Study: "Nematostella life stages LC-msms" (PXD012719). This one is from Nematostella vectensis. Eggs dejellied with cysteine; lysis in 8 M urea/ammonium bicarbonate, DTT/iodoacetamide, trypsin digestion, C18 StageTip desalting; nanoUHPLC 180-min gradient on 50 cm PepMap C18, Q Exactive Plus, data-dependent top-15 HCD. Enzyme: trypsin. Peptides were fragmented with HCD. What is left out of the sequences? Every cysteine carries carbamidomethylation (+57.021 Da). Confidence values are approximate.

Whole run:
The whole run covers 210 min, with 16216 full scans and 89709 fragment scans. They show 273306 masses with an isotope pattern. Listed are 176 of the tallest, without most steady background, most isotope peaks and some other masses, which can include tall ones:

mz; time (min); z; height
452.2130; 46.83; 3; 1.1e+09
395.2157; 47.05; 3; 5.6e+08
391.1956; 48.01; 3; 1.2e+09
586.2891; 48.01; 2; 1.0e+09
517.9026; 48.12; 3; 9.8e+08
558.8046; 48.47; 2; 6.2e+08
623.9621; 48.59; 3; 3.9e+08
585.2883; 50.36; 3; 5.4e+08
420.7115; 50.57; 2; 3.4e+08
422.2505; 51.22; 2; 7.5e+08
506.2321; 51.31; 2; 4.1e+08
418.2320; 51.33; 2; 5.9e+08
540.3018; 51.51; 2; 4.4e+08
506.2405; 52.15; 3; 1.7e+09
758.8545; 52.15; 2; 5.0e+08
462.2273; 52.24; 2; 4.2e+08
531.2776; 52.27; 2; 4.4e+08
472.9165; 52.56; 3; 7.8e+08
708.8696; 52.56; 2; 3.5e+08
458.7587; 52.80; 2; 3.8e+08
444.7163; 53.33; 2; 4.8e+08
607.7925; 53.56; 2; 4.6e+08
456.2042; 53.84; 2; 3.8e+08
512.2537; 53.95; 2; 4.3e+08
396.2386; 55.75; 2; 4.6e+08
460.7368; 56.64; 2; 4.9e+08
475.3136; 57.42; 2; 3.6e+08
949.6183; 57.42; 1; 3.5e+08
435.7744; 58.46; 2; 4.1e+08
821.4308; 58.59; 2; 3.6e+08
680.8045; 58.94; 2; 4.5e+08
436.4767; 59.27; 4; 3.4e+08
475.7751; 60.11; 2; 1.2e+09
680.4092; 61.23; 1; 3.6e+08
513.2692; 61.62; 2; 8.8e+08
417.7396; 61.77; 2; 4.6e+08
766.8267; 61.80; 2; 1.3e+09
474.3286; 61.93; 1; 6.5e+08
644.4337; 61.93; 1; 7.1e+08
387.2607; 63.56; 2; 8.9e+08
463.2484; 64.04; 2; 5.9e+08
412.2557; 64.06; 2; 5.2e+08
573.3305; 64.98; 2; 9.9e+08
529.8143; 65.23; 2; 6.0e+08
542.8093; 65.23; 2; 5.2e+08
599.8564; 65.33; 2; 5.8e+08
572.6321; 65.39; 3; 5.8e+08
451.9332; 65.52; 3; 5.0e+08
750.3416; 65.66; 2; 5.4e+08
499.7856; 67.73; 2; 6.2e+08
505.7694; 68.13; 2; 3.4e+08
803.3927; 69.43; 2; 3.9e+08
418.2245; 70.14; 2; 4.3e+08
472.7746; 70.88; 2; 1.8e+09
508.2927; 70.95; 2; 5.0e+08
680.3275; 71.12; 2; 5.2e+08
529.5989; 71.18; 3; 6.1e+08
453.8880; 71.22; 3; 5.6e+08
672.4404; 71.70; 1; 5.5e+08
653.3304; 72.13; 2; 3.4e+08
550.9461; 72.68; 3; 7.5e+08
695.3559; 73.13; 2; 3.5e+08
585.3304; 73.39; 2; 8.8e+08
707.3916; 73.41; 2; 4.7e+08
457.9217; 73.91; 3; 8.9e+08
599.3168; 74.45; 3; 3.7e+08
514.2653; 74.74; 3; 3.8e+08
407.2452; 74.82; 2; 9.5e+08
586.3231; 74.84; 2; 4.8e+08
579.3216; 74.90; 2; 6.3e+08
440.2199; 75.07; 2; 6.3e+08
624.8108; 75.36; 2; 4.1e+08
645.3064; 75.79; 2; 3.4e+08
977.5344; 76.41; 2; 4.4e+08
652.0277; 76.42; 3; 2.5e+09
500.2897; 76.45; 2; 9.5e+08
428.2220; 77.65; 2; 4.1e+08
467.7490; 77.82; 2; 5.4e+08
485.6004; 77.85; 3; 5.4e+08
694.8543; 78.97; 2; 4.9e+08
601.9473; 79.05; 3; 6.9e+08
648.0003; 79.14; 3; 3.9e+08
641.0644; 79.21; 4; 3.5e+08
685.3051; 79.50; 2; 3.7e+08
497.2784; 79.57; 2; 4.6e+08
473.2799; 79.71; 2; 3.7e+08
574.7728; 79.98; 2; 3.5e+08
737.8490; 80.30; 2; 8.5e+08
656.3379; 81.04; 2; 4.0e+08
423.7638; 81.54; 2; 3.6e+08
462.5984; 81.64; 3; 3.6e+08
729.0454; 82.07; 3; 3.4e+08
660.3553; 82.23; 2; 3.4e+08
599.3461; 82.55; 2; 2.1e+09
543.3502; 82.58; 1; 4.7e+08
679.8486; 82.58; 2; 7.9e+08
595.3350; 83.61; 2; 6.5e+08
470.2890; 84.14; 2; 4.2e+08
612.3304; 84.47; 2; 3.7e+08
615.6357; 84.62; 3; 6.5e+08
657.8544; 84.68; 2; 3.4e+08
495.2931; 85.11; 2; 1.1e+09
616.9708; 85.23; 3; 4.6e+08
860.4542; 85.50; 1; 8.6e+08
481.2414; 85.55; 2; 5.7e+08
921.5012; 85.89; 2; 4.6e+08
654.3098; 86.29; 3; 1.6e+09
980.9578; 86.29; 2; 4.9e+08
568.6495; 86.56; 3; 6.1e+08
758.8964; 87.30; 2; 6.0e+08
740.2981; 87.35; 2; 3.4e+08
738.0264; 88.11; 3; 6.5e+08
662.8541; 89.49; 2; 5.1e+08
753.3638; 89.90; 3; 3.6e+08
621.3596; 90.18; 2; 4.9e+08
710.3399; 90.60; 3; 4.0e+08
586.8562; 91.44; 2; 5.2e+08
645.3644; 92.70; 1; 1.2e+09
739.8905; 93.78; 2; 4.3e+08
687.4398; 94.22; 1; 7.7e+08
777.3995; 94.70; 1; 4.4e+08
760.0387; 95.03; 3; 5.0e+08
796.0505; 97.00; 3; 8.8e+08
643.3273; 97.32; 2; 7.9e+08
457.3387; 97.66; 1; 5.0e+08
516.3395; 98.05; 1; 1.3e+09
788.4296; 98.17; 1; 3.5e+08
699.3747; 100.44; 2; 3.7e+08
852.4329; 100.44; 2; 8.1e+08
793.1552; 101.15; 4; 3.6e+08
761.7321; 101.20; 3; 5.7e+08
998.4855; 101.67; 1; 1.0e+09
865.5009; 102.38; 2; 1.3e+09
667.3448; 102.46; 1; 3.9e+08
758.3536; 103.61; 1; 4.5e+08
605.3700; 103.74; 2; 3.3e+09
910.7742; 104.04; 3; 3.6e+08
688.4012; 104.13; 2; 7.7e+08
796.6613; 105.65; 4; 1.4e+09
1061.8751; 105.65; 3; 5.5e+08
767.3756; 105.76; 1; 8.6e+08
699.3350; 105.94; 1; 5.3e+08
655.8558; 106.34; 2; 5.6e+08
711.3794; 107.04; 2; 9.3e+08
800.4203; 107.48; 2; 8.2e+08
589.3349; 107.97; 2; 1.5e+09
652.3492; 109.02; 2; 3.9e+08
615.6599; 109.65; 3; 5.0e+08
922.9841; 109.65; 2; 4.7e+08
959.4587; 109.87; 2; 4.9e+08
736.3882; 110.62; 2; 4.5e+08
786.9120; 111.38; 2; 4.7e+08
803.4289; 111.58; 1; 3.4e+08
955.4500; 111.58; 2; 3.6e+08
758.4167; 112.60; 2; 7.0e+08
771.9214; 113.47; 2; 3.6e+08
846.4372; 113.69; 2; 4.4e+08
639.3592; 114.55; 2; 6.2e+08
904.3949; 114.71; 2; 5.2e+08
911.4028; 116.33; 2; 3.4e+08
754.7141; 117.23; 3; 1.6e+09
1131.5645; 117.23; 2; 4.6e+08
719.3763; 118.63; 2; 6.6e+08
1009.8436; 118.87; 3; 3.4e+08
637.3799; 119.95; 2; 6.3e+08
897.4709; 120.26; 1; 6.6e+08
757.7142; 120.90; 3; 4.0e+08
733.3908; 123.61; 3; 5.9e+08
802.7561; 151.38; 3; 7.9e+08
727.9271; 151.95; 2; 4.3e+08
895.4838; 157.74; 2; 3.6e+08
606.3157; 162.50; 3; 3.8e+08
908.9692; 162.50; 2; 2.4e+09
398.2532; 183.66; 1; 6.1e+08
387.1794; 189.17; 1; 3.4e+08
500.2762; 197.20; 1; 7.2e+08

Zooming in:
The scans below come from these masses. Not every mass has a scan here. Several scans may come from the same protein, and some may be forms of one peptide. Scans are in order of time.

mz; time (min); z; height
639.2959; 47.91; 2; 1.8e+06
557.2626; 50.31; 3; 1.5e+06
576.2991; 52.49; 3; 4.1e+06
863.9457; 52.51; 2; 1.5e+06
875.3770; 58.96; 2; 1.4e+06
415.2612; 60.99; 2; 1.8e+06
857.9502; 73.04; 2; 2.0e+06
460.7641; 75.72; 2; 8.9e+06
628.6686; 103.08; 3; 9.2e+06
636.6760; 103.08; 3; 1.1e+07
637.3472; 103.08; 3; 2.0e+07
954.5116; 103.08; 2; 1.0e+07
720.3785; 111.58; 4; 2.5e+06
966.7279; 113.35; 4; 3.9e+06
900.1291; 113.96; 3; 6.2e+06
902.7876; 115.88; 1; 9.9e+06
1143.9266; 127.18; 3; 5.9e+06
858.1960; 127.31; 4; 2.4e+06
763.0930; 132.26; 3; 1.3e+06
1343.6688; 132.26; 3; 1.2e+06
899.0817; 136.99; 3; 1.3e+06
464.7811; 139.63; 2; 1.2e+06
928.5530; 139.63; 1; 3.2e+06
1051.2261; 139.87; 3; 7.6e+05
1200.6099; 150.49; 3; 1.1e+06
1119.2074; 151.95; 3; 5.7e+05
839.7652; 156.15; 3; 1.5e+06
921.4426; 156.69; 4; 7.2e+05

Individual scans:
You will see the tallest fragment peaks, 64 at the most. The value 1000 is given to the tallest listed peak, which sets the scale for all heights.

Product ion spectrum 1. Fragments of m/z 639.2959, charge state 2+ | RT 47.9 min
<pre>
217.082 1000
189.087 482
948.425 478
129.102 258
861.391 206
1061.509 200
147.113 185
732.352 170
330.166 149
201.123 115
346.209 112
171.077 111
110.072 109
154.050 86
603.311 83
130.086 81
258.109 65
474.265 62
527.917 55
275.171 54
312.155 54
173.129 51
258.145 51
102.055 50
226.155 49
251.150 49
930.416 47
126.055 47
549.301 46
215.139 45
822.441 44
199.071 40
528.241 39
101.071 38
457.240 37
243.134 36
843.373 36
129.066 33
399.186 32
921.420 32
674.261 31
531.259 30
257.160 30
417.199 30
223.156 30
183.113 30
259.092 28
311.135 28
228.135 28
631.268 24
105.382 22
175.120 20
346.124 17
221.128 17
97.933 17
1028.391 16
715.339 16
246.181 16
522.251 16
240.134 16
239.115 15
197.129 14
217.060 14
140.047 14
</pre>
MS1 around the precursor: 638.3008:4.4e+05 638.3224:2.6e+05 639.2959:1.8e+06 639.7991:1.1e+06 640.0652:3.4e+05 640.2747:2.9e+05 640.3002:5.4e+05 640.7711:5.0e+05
What it could be:
1. SELSEEEQAQK: 99%
Fragment assignments:
| m/z | ion |
|---|---|
| 147.11 | y1 |
| 275.17 | y2 |
| 346.21 | y3 |
| 474.27 | y4 |
| 603.31 | y5 |
| 732.35 | y6 |
| 861.39 | y7 |
| 948.43 | y8 |
| 1061.51 | y9 |
| 531.26 | y9^2+ |
| 217.08 | b2 |
| 330.17 | b3 |
| 417.20 | b4 |
| 129.10 | y1-18 |
| 130.09 | y1-17 |
| 257.16 | y2-18 |
| 258.15 | y2-17 |
| 457.24 | y4-17 |
| 930.42 | y8-18 |
| 522.25 | y9-18^2+ |
| 199.07 | b2-18 |
| 312.16 | b3-18 |
| 399.19 | b4-18 |
| 189.09 | a2 |
| 173.13 | int LS-28 |
| 183.11 | int LS-18 |
| 201.12 | int LS |
| 215.14 | int EL-28 |
| 243.13 | int EL |
| 258.11 | int EQ |
| 259.09 | int EE |
| 346.12 | int SEE |
| 101.07 | Imm-Q |
| 102.06 | Imm-E |

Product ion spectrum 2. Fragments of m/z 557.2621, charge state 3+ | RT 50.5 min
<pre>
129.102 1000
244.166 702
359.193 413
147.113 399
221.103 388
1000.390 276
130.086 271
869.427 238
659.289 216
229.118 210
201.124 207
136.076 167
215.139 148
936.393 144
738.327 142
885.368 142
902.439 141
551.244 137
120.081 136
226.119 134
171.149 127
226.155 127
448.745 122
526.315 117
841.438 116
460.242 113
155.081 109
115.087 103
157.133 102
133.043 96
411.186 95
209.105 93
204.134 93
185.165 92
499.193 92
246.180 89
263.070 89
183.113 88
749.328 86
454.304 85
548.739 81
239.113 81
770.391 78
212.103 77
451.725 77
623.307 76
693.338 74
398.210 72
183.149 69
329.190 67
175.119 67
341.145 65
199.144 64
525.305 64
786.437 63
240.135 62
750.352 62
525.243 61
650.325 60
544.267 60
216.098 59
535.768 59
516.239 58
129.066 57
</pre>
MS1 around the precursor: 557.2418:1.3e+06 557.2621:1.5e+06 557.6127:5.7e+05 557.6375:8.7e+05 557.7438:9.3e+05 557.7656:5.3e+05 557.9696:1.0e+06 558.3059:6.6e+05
What it could be: no peptide assigned

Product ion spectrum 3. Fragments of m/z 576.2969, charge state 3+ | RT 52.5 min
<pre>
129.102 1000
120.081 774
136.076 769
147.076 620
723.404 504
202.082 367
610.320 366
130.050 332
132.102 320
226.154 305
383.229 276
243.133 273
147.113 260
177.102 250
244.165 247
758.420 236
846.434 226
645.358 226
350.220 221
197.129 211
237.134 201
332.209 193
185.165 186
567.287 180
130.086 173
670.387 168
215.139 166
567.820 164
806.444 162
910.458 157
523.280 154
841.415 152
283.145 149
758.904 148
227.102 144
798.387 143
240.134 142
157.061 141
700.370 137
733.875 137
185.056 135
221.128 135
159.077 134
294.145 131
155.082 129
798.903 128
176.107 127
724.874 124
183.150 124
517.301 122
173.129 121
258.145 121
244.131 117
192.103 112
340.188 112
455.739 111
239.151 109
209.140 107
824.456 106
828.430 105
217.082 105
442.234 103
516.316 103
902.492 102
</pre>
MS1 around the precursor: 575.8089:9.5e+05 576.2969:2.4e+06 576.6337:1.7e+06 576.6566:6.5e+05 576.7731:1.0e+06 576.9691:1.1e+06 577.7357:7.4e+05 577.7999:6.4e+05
What it could be:
1. TGPKPELTEEQKQEI: 99%
Fragment assignments:
| m/z | ion |
|---|---|
| 132.10 | y1 |
| 517.30 | y4 |
| 645.36 | y5 |
| 159.08 | b2 |
| 610.32 | b6 |
| 723.40 | b7 |
| 824.46 | b8 |
| 733.88 | b13^2+ |
| 798.39 | b14^2+ |
| 243.13 | y2-18 |
| 806.44 | b8-18 |
| 724.87 | b13-18^2+ |

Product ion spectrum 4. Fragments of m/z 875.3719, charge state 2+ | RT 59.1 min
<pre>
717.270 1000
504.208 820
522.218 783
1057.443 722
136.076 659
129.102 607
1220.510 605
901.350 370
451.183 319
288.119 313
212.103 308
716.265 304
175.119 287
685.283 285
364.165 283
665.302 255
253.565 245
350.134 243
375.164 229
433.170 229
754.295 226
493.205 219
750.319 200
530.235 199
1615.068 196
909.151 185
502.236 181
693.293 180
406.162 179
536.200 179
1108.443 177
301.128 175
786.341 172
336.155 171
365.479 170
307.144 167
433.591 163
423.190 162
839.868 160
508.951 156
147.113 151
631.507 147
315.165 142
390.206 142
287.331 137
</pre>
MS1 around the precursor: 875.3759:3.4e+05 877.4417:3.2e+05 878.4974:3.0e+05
What it could be:
1. ATGYHYGVFTCEGCK: 99%
Fragment assignments:
| m/z | ion |
|---|---|
| 147.11 | y1 |
| 307.14 | y2 |
| 364.17 | y3 |
| 493.21 | y4 |
| 754.30 | y6 |
| 901.35 | y7 |
| 451.18 | y7^2+ |
| 1057.44 | y9 |
| 1220.51 | y10 |
| 530.24 | b5 |
| 693.29 | b6 |
| 750.32 | b7 |
| 129.10 | y1-18 |
| 212.10 | b3-18 |
| 375.16 | b4-18 |
| 665.30 | a6 |
| 136.08 | Imm-Y |

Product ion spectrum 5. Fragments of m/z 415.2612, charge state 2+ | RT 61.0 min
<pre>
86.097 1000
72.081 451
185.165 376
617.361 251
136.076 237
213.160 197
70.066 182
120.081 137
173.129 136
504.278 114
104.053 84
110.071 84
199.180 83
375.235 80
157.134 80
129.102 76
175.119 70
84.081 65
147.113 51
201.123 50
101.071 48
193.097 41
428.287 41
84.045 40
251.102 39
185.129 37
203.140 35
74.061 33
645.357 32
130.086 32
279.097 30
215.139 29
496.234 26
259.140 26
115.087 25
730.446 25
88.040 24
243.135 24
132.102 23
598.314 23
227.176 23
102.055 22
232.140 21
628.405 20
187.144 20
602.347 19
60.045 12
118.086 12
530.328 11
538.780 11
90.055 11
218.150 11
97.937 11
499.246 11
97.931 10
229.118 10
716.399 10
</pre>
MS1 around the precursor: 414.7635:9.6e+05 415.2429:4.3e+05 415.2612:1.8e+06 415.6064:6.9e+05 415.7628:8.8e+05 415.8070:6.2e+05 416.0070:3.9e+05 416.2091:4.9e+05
What it could be:
1. VLLIDTR: 45%
Fragment assignments:
| m/z | ion |
|---|---|
| 175.12 | y1 |
| 504.28 | y4 |
| 617.36 | y5 |
| 730.45 | y6 |
| 213.16 | b2 |
| 259.14 | y2-17 |
| 185.17 | a2 |
| 199.18 | int LL-28 |
| 201.12 | int ID-28 |
| 227.18 | int LL |
| 229.12 | int ID |
| 72.08 | Imm-V |
| 74.06 | Imm-T |
| 86.10 | Imm-L/I |
| 88.04 | Imm-D |

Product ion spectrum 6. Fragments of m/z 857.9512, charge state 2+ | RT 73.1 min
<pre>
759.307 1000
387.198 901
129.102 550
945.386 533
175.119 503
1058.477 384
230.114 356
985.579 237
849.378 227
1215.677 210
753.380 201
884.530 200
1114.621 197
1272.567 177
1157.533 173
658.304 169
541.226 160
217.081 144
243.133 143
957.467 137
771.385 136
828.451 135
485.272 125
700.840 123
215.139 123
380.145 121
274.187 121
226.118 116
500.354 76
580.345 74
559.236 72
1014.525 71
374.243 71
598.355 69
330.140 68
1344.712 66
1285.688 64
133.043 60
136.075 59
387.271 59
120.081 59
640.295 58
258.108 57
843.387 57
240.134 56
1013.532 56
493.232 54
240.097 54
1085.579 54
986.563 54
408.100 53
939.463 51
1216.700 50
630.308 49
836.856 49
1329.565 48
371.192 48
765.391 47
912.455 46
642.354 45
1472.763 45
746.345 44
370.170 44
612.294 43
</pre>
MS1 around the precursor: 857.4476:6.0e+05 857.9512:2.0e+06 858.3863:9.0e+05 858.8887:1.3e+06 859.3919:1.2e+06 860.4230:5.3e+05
What it could be:
1. IEQETETGNNVLLVR: 99%
Fragment assignments:
| m/z | ion |
|---|---|
| 175.12 | y1 |
| 274.19 | y2 |
| 387.27 | y3 |
| 500.35 | y4 |
| 884.53 | y8 |
| 985.58 | y9 |
| 1114.62 | y10 |
| 1215.68 | y11 |
| 1344.71 | y12 |
| 1472.76 | y13 |
| 243.13 | b2 |
| 371.19 | b3 |
| 215.14 | a2 |

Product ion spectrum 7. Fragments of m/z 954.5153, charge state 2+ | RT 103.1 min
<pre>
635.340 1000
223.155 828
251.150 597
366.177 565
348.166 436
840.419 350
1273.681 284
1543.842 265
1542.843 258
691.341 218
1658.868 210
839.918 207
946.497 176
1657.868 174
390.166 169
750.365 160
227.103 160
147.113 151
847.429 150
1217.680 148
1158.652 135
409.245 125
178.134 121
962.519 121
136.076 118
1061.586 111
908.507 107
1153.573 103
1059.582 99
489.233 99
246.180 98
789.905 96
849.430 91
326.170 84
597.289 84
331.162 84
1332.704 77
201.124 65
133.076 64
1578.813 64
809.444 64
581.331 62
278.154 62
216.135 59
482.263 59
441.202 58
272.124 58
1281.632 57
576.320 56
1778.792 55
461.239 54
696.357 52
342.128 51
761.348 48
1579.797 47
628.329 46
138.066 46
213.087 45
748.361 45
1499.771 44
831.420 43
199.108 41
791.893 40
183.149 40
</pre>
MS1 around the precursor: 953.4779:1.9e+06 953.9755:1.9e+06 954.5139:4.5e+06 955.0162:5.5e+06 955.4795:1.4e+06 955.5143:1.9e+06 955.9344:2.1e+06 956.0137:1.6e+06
What it could be:
1. HIDPIDGVVLVDPEYVK: 90%
Fragment assignments:
| m/z | ion |
|---|---|
| 147.11 | y1 |
| 246.18 | y2 |
| 409.25 | y3 |
| 635.34 | y5 |
| 750.37 | y6 |
| 849.43 | y7 |
| 962.52 | y8 |
| 1061.59 | y9 |
| 1217.68 | y11 |
| 1332.70 | y12 |
| 1542.84 | y14 |
| 1657.87 | y15 |
| 251.15 | b2 |
| 366.18 | b3 |
| 691.34 | b6 |
| 748.36 | b7 |
| 847.43 | b8 |
| 946.50 | b9 |
| 1059.58 | b10 |
| 1158.65 | b11 |
| 1273.68 | b12 |
| 1499.77 | b14 |
| 831.42 | y7-18 |
| 348.17 | b3-18 |
| 223.16 | a2 |
| 199.11 | int PE-28 |
| 213.09 | int DP |
| 227.10 | int PE |
| 272.12 | int DGV |
| 326.17 | int IDP |
| 342.13 | int DPE |
| 390.17 | int PEY |
| 482.26 | int PIDGV |
| 489.23 | int PEYV |
| 581.33 | int PIDGVV |
| 136.08 | Imm-Y |
| 1543.84 | y14 isotope |
| 1658.87 | y15 isotope |

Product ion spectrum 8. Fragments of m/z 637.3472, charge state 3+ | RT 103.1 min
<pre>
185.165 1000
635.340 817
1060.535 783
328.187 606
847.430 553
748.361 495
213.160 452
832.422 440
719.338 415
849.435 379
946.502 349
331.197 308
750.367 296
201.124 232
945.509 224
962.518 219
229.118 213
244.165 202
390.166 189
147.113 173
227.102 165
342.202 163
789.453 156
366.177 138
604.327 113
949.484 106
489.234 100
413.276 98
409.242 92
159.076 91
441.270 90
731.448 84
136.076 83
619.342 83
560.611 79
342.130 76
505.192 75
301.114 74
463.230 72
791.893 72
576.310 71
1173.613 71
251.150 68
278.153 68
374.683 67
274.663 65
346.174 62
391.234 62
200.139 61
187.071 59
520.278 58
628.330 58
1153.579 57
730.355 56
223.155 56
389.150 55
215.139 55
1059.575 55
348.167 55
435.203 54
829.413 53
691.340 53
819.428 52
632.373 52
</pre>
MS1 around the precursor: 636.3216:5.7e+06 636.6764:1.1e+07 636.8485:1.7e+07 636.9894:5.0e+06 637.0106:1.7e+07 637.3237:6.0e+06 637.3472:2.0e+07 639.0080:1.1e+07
What it could be:
1. HIDPIDGVVLVDPEYVK selected as M+2: 99%
Fragment assignments:
| m/z | ion |
|---|---|
| 147.11 | y1 |
| 409.24 | y3 |
| 635.34 | y5 |
| 750.37 | y6 |
| 849.44 | y7 |
| 962.52 | y8 |
| 251.15 | b2 |
| 366.18 | b3 |
| 463.23 | b4 |
| 576.31 | b5 |
| 691.34 | b6 |
| 346.17 | b6^2+ |
| 748.36 | b7 |
| 374.68 | b7^2+ |
| 847.43 | b8 |
| 946.50 | b9 |
| 1059.58 | b10 |
| 391.23 | y3-18 |
| 520.28 | y4-18 |
| 348.17 | b3-18 |
| 730.36 | b7-18 |
| 829.41 | b8-18 |
| 223.16 | a2 |
| 185.17 | int VL-28 |
| 201.12 | int ID-28 |
| 213.16 | int VL |
| 227.10 | int PE |
| 229.12 | int ID |
| 328.19 | int LVD |
| 342.13 | int DPE |
| 390.17 | int PEY |
| 489.23 | int PEYV |
| 505.19 | int DPEY |
| 136.08 | Imm-Y |

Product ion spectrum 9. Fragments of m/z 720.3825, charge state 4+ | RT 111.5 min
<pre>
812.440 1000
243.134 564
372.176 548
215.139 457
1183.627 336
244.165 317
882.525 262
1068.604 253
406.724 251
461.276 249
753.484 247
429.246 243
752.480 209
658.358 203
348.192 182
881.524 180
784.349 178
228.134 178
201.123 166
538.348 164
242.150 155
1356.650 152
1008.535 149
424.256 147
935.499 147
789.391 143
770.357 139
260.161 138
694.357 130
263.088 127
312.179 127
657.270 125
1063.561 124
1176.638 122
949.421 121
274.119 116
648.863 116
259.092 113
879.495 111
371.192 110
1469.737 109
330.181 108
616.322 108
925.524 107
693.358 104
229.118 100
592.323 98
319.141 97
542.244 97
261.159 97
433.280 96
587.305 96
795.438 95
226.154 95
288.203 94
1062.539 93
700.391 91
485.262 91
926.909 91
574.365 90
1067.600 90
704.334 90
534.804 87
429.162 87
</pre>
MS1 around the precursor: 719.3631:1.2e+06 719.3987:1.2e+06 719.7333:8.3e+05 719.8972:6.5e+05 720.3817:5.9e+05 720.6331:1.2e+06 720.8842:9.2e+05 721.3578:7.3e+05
What it could be:
1. IEEIPSDEIDLKTDEILIPVAHFNK: 90%
Fragment assignments:
| m/z | ion |
|---|---|
| 616.32 | y5 |
| 812.44 | y7 |
| 406.72 | y7^2+ |
| 925.52 | y8 |
| 243.13 | b2 |
| 372.18 | b3 |
| 485.26 | b4 |
| 215.14 | a2 |
| 429.16 | int PSDE |
| 542.24 | int PSDEI |
| 657.27 | int PSDEID |

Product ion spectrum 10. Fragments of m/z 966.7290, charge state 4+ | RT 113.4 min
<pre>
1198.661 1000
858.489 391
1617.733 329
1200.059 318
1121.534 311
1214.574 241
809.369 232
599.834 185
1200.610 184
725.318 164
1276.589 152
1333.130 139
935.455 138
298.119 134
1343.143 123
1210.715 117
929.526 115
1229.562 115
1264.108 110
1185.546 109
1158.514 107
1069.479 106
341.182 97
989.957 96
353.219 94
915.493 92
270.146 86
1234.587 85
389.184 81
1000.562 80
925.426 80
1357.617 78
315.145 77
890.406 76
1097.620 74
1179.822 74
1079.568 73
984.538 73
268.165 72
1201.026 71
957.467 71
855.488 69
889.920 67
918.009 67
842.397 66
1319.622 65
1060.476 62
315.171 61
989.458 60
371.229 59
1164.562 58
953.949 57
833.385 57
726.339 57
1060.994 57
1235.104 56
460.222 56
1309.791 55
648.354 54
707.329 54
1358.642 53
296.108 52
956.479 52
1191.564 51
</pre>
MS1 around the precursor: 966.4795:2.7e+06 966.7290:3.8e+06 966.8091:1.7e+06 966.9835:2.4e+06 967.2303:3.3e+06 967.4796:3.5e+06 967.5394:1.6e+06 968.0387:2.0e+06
What it could be:
1. HGIDSSQPLPYSHMDIAGSSGPYPGIPTAAPIVAMATR selected as M+1: 90%
Fragment assignments:
| m/z | ion |
|---|---|
| 648.35 | y6 |
| 858.49 | y8 |
| 929.53 | y9 |
| 1000.56 | y10 |
| 1198.66 | y12 |
| 599.83 | y12^2+ |
| 725.32 | b7 |
| 935.46 | b9 |
| 833.39 | b15^2+ |
| 889.92 | b16^2+ |
| 925.43 | b17^2+ |
| 953.95 | b18^2+ |
| 1069.48 | b21^2+ |
| 1276.59 | b25^2+ |
| 1333.13 | b26^2+ |
| 1060.48 | b21-18^2+ |
| 268.17 | int PGI |
| 270.15 | int PTA |
| 341.18 | int PTAA |
| 353.22 | int AAPI |

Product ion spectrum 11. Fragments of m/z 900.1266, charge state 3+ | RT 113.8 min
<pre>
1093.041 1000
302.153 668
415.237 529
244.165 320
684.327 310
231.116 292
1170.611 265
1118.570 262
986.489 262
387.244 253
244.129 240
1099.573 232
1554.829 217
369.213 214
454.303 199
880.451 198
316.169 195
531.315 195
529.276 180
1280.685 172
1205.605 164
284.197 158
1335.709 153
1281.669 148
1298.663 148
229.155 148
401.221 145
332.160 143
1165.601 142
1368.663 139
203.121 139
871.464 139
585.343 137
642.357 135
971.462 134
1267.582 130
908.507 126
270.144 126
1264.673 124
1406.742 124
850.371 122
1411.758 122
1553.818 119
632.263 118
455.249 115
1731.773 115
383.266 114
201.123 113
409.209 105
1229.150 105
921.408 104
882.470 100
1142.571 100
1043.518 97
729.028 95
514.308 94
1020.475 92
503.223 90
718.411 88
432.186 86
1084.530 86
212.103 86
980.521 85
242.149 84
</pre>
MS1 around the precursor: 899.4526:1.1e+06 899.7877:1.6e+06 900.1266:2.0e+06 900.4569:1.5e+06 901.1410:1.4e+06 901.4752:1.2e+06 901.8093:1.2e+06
What it could be:
1. VMALVPGGGYAEFAAVQESHVMPIPK: 99%
Fragment assignments:
| m/z | ion |
|---|---|
| 244.17 | y2 |
| 454.30 | y4 |
| 585.34 | y5 |
| 908.51 | y8 |
| 1165.60 | y10 |
| 1264.67 | y11 |
| 1335.71 | y12 |
| 1406.74 | y13 |
| 1553.82 | y14 |
| 1093.04 | y21^2+ |
| 1142.57 | y22^2+ |
| 231.12 | b2 |
| 302.15 | b3 |
| 415.24 | b4 |
| 514.31 | b5 |
| 1084.53 | y21-17^2+ |
| 203.12 | a2 |
| 387.24 | a4 |
| 212.10 | int PGG |
| 242.15 | int AAV |
| 284.20 | int ALV |
| 316.17 | int MAL |
| 432.19 | int PGGGY |
| 503.22 | int PGGGYA |
| 1554.83 | y14 isotope |

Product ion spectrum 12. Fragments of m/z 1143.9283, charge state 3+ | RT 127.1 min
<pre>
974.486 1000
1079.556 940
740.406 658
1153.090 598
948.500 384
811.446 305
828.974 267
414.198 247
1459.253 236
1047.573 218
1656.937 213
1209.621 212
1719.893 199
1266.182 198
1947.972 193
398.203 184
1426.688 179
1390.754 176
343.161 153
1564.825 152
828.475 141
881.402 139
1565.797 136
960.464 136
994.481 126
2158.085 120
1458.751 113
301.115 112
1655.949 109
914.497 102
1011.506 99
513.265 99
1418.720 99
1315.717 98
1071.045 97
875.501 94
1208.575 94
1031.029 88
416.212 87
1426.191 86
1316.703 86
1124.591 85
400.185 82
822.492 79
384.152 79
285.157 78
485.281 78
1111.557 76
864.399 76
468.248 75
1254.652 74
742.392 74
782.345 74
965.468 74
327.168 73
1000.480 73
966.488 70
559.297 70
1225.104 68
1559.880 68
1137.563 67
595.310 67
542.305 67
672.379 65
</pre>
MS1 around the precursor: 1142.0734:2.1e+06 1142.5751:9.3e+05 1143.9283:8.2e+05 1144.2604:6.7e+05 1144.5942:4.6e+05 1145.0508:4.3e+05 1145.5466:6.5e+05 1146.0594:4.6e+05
What it could be:
1. LDNAVGNDVLLFPLPGNDSSPFVVHAPTGPVNR selected as M+1: 99%
Fragment assignments:
| m/z | ion |
|---|---|
| 485.28 | y4 |
| 542.31 | y5 |
| 740.41 | y7 |
| 811.45 | y8 |
| 948.50 | y9 |
| 1047.57 | y10 |
| 1390.75 | y13 |
| 1564.83 | y15 |
| 1947.97 | y19 |
| 974.49 | y19^2+ |
| 1031.03 | y20^2+ |
| 2158.09 | y21 |
| 1079.56 | y21^2+ |
| 1153.09 | y22^2+ |
| 1209.62 | y23^2+ |
| 1266.18 | y24^2+ |
| 1315.72 | y25^2+ |
| 1458.75 | y28^2+ |
| 343.16 | b3 |
| 414.20 | b4 |
| 513.27 | b5 |
| 1011.51 | b10 |
| 1124.59 | b11 |
| 468.25 | y4-17 |
| 965.47 | y19-18^2+ |
| 1071.05 | y21-17^2+ |
| 782.35 | b8-17 |
| 881.40 | b9-17 |
| 994.48 | b10-17 |
| 1254.65 | b12-17 |
| 285.16 | int NAV |
| 301.12 | int DNA |
| 327.17 | int APTG |
| 384.15 | int PGND |
| 400.19 | int DNAV |
| 1459.25 | y28^2+ isotope |

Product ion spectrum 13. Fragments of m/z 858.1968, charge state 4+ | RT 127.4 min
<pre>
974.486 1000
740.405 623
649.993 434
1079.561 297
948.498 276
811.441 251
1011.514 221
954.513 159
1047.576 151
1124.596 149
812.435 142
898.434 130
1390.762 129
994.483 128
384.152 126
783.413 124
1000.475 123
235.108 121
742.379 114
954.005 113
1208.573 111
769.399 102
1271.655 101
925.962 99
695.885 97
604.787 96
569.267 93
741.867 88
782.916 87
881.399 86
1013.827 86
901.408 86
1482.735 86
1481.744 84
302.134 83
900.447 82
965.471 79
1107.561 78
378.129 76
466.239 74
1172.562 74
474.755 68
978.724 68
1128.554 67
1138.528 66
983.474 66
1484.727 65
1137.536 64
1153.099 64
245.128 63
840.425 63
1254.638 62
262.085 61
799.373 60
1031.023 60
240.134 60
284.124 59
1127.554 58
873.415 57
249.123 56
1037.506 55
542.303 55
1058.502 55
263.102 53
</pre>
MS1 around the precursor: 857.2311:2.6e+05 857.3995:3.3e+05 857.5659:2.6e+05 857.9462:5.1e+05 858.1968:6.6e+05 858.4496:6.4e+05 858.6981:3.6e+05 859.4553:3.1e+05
What it could be:
1. LDNAVGNDVLLFPLPGNDSSPFVVHAPTGPVNR selected as M+1: 99%
Fragment assignments:
| m/z | ion |
|---|---|
| 542.30 | y5 |
| 740.41 | y7 |
| 811.44 | y8 |
| 948.50 | y9 |
| 474.76 | y9^2+ |
| 1047.58 | y10 |
| 1390.76 | y13 |
| 695.89 | y13^2+ |
| 782.92 | y15^2+ |
| 840.43 | y16^2+ |
| 925.96 | y18^2+ |
| 974.49 | y19^2+ |
| 649.99 | y19^3+ |
| 1031.02 | y20^2+ |
| 1079.56 | y21^2+ |
| 1153.10 | y22^2+ |
| 799.37 | b8 |
| 898.43 | b9 |
| 1011.51 | b10 |
| 1124.60 | b11 |
| 1271.66 | b12 |
| 466.24 | y9-17^2+ |
| 965.47 | y19-18^2+ |
| 881.40 | b9-17 |
| 994.48 | b10-17 |
| 1107.56 | b11-17 |
| 1254.64 | b12-17 |
| 245.13 | int FP |
| 384.15 | int PGND |
| 783.41 | y15^2+ isotope |

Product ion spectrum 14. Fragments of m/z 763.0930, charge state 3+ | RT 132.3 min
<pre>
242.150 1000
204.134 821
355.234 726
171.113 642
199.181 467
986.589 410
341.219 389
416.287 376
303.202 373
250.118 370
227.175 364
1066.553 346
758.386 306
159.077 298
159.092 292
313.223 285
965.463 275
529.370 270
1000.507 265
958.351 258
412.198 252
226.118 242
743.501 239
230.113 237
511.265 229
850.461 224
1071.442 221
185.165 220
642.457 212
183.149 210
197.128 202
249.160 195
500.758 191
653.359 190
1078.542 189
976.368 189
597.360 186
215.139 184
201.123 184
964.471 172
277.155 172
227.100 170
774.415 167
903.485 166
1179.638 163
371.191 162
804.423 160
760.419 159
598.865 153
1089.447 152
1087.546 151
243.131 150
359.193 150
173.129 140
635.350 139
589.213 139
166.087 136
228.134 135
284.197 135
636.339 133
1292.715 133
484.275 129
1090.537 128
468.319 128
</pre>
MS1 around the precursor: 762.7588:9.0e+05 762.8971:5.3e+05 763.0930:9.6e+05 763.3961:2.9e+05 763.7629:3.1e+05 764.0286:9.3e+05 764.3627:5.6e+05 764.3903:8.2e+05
What it could be:
1. IIQLEYTGDGPIDQTLLLVGK selected as M+1: 99%
Fragment assignments:
| m/z | ion |
|---|---|
| 204.13 | y2 |
| 303.20 | y3 |
| 416.29 | y4 |
| 529.37 | y5 |
| 642.46 | y6 |
| 743.50 | y7 |
| 986.59 | y9 |
| 598.87 | y11^2+ |
| 227.18 | b2 |
| 355.23 | b3 |
| 468.32 | b4 |
| 597.36 | b5 |
| 760.42 | b6 |
| 1090.54 | b10 |
| 199.18 | a2 |
| 371.19 | int QLE |
| 484.28 | int IQLE |

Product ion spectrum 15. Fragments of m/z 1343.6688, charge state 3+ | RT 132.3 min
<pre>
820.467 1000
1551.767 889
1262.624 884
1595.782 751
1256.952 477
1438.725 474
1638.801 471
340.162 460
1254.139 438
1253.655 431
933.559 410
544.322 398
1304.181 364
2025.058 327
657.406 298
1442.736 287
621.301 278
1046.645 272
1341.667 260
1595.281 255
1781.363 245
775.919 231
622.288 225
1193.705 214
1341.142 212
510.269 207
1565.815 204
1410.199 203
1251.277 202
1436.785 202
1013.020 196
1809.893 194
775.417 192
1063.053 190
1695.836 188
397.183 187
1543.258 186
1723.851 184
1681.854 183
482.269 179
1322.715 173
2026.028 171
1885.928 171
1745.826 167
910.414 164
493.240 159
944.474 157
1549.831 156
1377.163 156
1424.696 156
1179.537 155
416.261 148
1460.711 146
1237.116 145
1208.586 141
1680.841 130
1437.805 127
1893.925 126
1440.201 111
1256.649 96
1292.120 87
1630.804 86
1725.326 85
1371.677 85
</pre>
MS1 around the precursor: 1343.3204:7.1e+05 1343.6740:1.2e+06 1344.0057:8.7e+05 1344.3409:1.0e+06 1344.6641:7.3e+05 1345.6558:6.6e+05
What it could be:
1. ELPQN(+0.98)GLSSPEGPDTPEGVVSKEDENEFLIYIQQLR: 60%
2. ELPQNGLSSPEGPDTPEGVVSKEDENEFLIYIQQLR selected as M+1: 30%
Deamidation and a 13C precursor both add about 1 Da.
Fragment assignments (first sequence):
| m/z | ion |
|---|---|
| 416.26 | y3 |
| 544.32 | y4 |
| 657.41 | y5 |
| 820.47 | y6 |
| 933.56 | y7 |
| 1046.65 | y8 |
| 1193.71 | y9 |
| 1436.79 | y11 |
| 1565.82 | y12 |
| 1680.84 | y13 |
| 1809.89 | y14 |
| 2025.06 | y16 |
| 1013.02 | y16^2+ |
| 1253.66 | y21^2+ |
| 1304.18 | y22^2+ |
| 1410.20 | y24^2+ |
| 1438.73 | y25^2+ |
| 1551.77 | y27^2+ |
| 1595.28 | y28^2+ |
| 1638.80 | y29^2+ |
| 1723.85 | y31^2+ |
| 1781.36 | y32^2+ |
| 1893.93 | y34^2+ |
| 1543.26 | y27-17^2+ |
| 622.29 | b6-18 |
| 910.41 | b9-17 |
| 1595.78 | y28^2+ isotope |
| 1681.85 | y13 isotope |

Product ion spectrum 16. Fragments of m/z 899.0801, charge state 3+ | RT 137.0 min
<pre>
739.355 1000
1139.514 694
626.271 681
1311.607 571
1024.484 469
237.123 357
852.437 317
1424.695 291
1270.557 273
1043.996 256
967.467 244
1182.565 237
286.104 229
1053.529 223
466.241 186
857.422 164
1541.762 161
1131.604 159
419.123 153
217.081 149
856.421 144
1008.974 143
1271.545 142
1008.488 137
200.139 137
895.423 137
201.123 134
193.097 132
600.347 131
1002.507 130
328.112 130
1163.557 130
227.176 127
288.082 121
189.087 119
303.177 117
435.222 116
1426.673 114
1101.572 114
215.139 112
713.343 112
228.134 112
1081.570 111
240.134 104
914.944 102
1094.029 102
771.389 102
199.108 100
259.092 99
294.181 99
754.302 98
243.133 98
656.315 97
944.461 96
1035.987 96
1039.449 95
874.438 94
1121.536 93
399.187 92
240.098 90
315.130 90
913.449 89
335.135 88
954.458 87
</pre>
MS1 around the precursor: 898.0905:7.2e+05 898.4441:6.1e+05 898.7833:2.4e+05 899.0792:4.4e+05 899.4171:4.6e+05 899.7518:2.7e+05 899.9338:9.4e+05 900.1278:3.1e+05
What it could be:
1. DTSLTIEHGVEELMDGDIICYQR selected as M+1: 99%
Fragment assignments:
| m/z | ion |
|---|---|
| 303.18 | y2 |
| 466.24 | y3 |
| 626.27 | y4 |
| 739.36 | y5 |
| 852.44 | y6 |
| 967.47 | y7 |
| 1024.48 | y8 |
| 1139.51 | y9 |
| 1270.56 | y10 |
| 217.08 | b2 |
| 954.46 | b9 |
| 1053.53 | b10 |
| 1182.57 | b11 |
| 1311.61 | b12 |
| 656.32 | b12^2+ |
| 1424.70 | b13 |
| 286.10 | b3-18 |
| 399.19 | b4-18 |
| 189.09 | a2 |
| 201.12 | int SL |
| 215.14 | int LT |
| 227.18 | int II |
| 243.13 | int IE |
| 259.09 | int EE |
| 288.08 | int DGD |
| 419.12 | int MDGD |

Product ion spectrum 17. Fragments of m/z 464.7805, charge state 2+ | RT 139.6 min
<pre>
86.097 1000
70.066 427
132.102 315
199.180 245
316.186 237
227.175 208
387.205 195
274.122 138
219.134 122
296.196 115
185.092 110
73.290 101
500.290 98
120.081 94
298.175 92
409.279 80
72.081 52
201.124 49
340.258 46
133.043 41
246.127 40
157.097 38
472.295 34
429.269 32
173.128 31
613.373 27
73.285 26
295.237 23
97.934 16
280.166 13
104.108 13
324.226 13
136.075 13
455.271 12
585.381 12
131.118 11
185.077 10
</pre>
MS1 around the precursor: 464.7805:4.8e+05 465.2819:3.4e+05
What it could be:
1. LLLCLPSL: 99%
Fragment assignments:
| m/z | ion |
|---|---|
| 132.10 | y1 |
| 219.13 | y2 |
| 316.19 | y3 |
| 429.27 | y4 |
| 227.18 | b2 |
| 340.26 | b3 |
| 500.29 | b4 |
| 613.37 | b5 |
| 201.12 | y2-18 |
| 298.18 | y3-18 |
| 199.18 | a2 |
| 472.30 | a4 |
| 585.38 | a5 |
| 157.10 | int PS-28 |
| 185.09 | int PS |
| 246.13 | int LC-28 |
| 274.12 | int LC |
| 387.21 | int LLC |
| 70.07 | Imm-P |
| 86.10 | Imm-L/I |
| 133.04 | Imm-C(cam) |

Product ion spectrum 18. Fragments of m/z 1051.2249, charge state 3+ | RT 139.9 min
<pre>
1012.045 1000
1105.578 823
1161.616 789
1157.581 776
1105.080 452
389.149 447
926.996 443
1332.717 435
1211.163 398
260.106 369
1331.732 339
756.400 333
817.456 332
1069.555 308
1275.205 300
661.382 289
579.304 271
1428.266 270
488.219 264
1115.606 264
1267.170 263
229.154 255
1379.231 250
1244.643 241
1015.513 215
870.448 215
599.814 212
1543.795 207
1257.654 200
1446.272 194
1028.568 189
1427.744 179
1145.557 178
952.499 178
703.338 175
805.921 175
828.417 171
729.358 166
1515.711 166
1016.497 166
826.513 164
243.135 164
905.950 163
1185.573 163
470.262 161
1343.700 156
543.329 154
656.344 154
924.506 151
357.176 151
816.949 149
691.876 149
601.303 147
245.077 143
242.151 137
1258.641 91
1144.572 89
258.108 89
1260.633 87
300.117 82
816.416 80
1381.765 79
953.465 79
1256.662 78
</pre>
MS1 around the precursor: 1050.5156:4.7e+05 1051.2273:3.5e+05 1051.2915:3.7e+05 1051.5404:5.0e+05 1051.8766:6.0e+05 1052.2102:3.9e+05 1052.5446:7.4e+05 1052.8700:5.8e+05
What it could be:
1. MQEVLQVLADGIGYPVDQIRPWPLQQR selected as M+2: 99%
Fragment assignments:
| m/z | ion |
|---|---|
| 924.51 | y7 |
| 661.38 | y10^2+ |
| 816.95 | y13^2+ |
| 927.00 | y15^2+ |
| 1012.05 | y17^2+ |
| 1069.56 | y18^2+ |
| 1105.08 | y19^2+ |
| 1161.62 | y20^2+ |
| 1211.16 | y21^2+ |
| 1275.21 | y22^2+ |
| 1331.73 | y23^2+ |
| 260.11 | b2 |
| 389.15 | b3 |
| 488.22 | b4 |
| 601.30 | b5 |
| 729.36 | b6 |
| 828.42 | b7 |
| 357.18 | int QEV |
| 470.26 | int QEVL |
| 817.46 | y13^2+ isotope |
| 1105.58 | y19^2+ isotope |

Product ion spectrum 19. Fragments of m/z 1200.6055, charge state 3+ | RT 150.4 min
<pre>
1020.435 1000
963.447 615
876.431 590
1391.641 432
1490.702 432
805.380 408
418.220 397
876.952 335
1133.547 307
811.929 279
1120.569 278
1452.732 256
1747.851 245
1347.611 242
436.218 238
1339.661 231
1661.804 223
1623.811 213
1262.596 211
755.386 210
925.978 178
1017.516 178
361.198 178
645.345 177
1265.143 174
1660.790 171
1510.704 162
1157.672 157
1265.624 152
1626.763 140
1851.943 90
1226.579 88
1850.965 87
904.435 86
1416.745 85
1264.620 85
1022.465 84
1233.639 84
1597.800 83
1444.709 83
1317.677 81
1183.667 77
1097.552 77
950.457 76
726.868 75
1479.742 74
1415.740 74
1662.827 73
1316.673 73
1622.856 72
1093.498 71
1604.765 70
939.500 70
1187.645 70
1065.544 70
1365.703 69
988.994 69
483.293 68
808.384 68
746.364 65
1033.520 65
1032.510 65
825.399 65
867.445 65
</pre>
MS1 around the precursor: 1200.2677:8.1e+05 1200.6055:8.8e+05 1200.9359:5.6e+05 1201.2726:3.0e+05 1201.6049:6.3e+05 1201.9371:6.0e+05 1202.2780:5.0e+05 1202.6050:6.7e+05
What it could be:
1. KGSYPPPPGESEILGLEVSGIVEELGSACNLGWR selected as M+2: 99%
Fragment assignments:
| m/z | ion |
|---|---|
| 361.20 | y2 |
| 418.22 | y3 |
| 645.35 | y5 |
| 805.38 | y6 |
| 876.43 | y7 |
| 963.45 | y8 |
| 1133.55 | y10 |
| 1262.60 | y11 |
| 1391.64 | y12 |
| 1490.70 | y13 |
| 1660.79 | y15 |
| 1747.85 | y16 |
| 436.22 | b4 |
| 1226.58 | b12 |
| 1339.66 | b13 |
| 1452.73 | b14 |
| 726.87 | b14^2+ |
| 755.39 | b15^2+ |
| 1622.86 | b16 |
| 811.93 | b16^2+ |
| 1850.97 | b18 |
| 925.98 | b18^2+ |
| 746.36 | b15-18^2+ |
| 867.45 | b17-18^2+ |
| 988.99 | b20-18^2+ |
| 1661.80 | y15 isotope |

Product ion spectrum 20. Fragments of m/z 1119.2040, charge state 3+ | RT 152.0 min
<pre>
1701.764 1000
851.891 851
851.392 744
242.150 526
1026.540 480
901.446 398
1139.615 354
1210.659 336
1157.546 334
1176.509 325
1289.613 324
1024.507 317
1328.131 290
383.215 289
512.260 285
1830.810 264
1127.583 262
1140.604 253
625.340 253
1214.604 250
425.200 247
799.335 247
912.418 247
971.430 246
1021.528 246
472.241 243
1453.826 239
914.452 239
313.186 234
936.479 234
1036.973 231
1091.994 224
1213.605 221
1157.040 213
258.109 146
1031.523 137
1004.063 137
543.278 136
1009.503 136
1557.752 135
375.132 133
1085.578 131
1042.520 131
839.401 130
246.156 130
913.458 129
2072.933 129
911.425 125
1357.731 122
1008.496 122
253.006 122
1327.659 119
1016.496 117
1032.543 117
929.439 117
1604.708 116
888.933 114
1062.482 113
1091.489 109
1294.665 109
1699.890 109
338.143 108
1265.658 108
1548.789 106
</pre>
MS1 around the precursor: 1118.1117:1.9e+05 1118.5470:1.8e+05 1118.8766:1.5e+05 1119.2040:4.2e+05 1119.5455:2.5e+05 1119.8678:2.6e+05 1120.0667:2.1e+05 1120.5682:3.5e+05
What it could be:
1. QLAECVDLLLQLQEPADELCDEFLEHAR selected as M+1: 70%
2. QLAECVDLLLQLQ(+0.98)EPADELCDEFLEHAR: 20%
Deamidation and a 13C precursor both add about 1 Da.
Fragment assignments (first sequence):
| m/z | ion |
|---|---|
| 246.16 | y2 |
| 383.22 | y3 |
| 512.26 | y4 |
| 625.34 | y5 |
| 901.45 | y7 |
| 1016.50 | y8 |
| 1176.51 | y9 |
| 1289.61 | y10 |
| 1604.71 | y13 |
| 1701.76 | y14 |
| 851.39 | y14^2+ |
| 1830.81 | y15 |
| 1157.04 | y19^2+ |
| 1213.61 | y20^2+ |
| 1327.66 | y22^2+ |
| 242.15 | b2 |
| 313.19 | b3 |
| 929.44 | b8 |
| 1042.52 | b9 |
| 971.43 | y16-17^2+ |
| 1091.49 | y18-18^2+ |
| 1091.99 | y18-17^2+ |
| 425.20 | b4-17 |
| 799.34 | b7-17 |
| 911.43 | b8-18 |
| 912.42 | b8-17 |
| 1024.51 | b9-18 |
| 1265.66 | b11-18 |
| 258.11 | int QE |
| 338.14 | int EHA |
| 375.13 | int CVD |
| 851.89 | y14^2+ isotope |
| 1157.55 | y19^2+ isotope |

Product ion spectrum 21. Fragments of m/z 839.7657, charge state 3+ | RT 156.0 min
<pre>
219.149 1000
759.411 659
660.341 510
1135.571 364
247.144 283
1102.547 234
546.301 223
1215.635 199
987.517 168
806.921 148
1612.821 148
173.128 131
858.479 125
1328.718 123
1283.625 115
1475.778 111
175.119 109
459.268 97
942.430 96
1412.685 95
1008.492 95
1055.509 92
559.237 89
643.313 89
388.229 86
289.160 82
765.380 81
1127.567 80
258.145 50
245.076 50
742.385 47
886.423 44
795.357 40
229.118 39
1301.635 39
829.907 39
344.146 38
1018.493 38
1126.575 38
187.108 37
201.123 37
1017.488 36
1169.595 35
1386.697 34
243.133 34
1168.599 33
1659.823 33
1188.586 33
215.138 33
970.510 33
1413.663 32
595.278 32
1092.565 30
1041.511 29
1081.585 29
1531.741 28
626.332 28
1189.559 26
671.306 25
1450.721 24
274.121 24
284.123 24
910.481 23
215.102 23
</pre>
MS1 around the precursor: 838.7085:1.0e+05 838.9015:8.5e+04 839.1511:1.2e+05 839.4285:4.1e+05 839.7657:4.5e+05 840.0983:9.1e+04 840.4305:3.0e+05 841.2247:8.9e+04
What it could be:
1. FVSDENLVHFLLDEVVNSAVNR selected as M+1: 99%
Fragment assignments:
| m/z | ion |
|---|---|
| 175.12 | y1 |
| 289.16 | y2 |
| 388.23 | y3 |
| 459.27 | y4 |
| 546.30 | y5 |
| 660.34 | y6 |
| 759.41 | y7 |
| 858.48 | y8 |
| 987.52 | y9 |
| 1102.55 | y10 |
| 1215.64 | y11 |
| 1328.72 | y12 |
| 1475.78 | y13 |
| 1612.82 | y14 |
| 806.92 | y14^2+ |
| 1135.57 | y20^2+ |
| 247.14 | b2 |
| 1041.51 | b9 |
| 1301.64 | b11 |
| 765.38 | b13^2+ |
| 829.91 | b14^2+ |
| 643.31 | y6-17 |
| 742.39 | y7-17 |
| 1126.58 | y20-18^2+ |
| 886.42 | b8-18 |
| 1283.63 | b11-18 |
| 219.15 | a2 |
| 187.11 | int VS |
| 201.12 | int LD-28 |
| 229.12 | int LD |
| 245.08 | int DE |
| 258.15 | int SAV |
| 344.15 | int DEV |

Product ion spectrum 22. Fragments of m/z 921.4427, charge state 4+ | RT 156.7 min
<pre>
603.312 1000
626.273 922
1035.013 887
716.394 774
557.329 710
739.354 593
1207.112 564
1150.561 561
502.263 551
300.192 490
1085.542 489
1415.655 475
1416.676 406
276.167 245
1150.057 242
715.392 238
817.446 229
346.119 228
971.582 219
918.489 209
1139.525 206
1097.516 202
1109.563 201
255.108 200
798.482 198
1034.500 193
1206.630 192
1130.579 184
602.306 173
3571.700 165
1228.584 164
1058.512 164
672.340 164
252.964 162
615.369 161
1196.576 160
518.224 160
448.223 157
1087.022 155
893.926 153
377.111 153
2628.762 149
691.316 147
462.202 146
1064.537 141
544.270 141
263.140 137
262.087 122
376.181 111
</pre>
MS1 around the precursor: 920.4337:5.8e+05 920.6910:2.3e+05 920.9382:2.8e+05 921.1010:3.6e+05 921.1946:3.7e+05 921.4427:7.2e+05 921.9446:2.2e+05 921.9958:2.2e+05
What it could be:
1. INYAEQIRDTSLTIEHGVEELMDGDIICYQR selected as M+1: 55%
Fragment assignments:
| m/z | ion |
|---|---|
| 626.27 | y4 |
| 739.35 | y5 |
| 1139.53 | y9 |
| 1085.54 | b19^2+ |
| 1150.06 | b20^2+ |
| 1206.63 | b21^2+ |
| 1415.66 | b25^2+ |
| 1416.68 | y24-18^2+ |
| 1150.56 | b20^2+ isotope |

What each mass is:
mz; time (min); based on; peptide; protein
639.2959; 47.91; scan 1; SELSEEEQAQK; Hsp90 chaperone protein kinase-targeting subunit (A7S970)
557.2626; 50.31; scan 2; unknown; -
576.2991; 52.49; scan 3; TGPKPELTEEQKQEI; EF-hand domain-containing protein (A7S690)
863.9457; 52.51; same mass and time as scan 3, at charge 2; TGPKPELTEEQKQEI; EF-hand domain-containing protein (A7S690)
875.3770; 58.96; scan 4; ATGYHYGVFTCEGCK; Uncharacterized protein (A7S8G8)
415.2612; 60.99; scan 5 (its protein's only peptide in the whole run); VLLIDTR (only a guess); Uncharacterized protein (A7RZM9), if the peptide is right (rests on one peptide)
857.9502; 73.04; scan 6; IEQETETGNNVLLVR; Vacuolar protein sorting-associated protein 51 homolog (A7SLY1)
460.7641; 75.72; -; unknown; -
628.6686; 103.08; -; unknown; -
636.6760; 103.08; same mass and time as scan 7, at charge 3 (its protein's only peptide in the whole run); HIDPIDGVVLVDPEYVK; Arrestin C-terminal-like domain-containing protein (A7RYJ9) (rests on one peptide)
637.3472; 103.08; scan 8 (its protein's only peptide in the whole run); HIDPIDGVVLVDPEYVK selected as M+2; Arrestin C-terminal-like domain-containing protein (A7RYJ9) (rests on one peptide)
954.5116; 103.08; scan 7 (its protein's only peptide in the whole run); HIDPIDGVVLVDPEYVK; Arrestin C-terminal-like domain-containing protein (A7RYJ9) (rests on one peptide)
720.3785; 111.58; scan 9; IEEIPSDEIDLKTDEILIPVAHFNK; Ubiquitin carboxyl-terminal hydrolase 7 (A7SNG8)
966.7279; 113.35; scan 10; HGIDSSQPLPYSHMDIAGSSGPYPGIPTAAPIVAMATR selected as M+1; Cytosol aminopeptidase domain-containing protein (A7SGM8)
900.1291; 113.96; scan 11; VMALVPGGGYAEFAAVQESHVMPIPK; Enoyl reductase (ER) domain-containing protein (A7T010)
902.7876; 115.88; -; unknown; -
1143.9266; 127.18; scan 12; LDNAVGNDVLLFPLPGNDSSPFVVHAPTGPVNR selected as M+1; Cytosol aminopeptidase domain-containing protein (A7SGM8)
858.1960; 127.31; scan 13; LDNAVGNDVLLFPLPGNDSSPFVVHAPTGPVNR selected as M+1; Cytosol aminopeptidase domain-containing protein (A7SGM8)
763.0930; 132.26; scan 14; IIQLEYTGDGPIDQTLLLVGK selected as M+1; Cytosol aminopeptidase domain-containing protein (A7SGM8)
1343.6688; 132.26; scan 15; ELPQN(+0.98)GLSSPEGPDTPEGVVSKEDENEFLIYIQQLR (uncertain); Uncharacterized protein (A7S8G8)
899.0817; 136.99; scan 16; DTSLTIEHGVEELMDGDIICYQR selected as M+1; Ubiquitin carboxyl-terminal hydrolase 7 (A7SNG8)
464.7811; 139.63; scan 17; LLLCLPSL; Uncharacterized protein (A7S8G8)
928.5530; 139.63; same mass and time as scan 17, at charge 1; LLLCLPSL; Uncharacterized protein (A7S8G8)
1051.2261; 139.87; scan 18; MQEVLQVLADGIGYPVDQIRPWPLQQR selected as M+2; Ubiquitin carboxyl-terminal hydrolase 7 (A7SNG8)
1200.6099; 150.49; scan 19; KGSYPPPPGESEILGLEVSGIVEELGSACNLGWR selected as M+2; Enoyl reductase (ER) domain-containing protein (A7T010)
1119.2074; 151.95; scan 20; QLAECVDLLLQLQEPADELCDEFLEHAR selected as M+1 (uncertain); Vacuolar protein sorting-associated protein 51 homolog (A7SLY1)
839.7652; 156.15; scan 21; FVSDENLVHFLLDEVVNSAVNR selected as M+1; Vacuolar protein sorting-associated protein 51 homolog (A7SLY1)
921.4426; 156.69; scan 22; INYAEQIRDTSLTIEHGVEELMDGDIICYQR selected as M+1 (uncertain); Ubiquitin carboxyl-terminal hydrolase 7 (A7SNG8), if the peptide is right

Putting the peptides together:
- Scans 4, 15 and 17: 3 peptides of Uncharacterized protein (NEMVEDRAFT_v1g108851, A7S8G8). These scans cover residues 11-25, 106-141 and 319-326 of its 357 residues.
- Scans 6, 20 and 21: 3 peptides of Vacuolar protein sorting-associated protein 51 homolog (NEMVEDRAFT_v1g123181, A7SLY1). These scans cover residues 155-182, 267-281 and 652-673 of its 692 residues.
- Scans 9, 16 and 18: 3 peptides of Ubiquitin carboxyl-terminal hydrolase 7 (NEMVEDRAFT_v1g172482, A7SNG8). These scans cover residues 584-610, 727-749 and 950-974 of its 1082 residues. Scan 22 may belong here too.
- Scans 10, 12, 13 and 14: 3 peptides of Cytosol aminopeptidase domain-containing protein (NEMVEDRAFT_v1g189660, A7SGM8). These scans cover residues 52-84, 245-265 and 474-511 of its 517 residues.
- Scans 11 and 19: 2 peptides of Enoyl reductase (ER) domain-containing protein (NEMVEDRAFT_v1g220205, A7T010). These scans cover residues 47-80 and 85-110 of its 334 residues.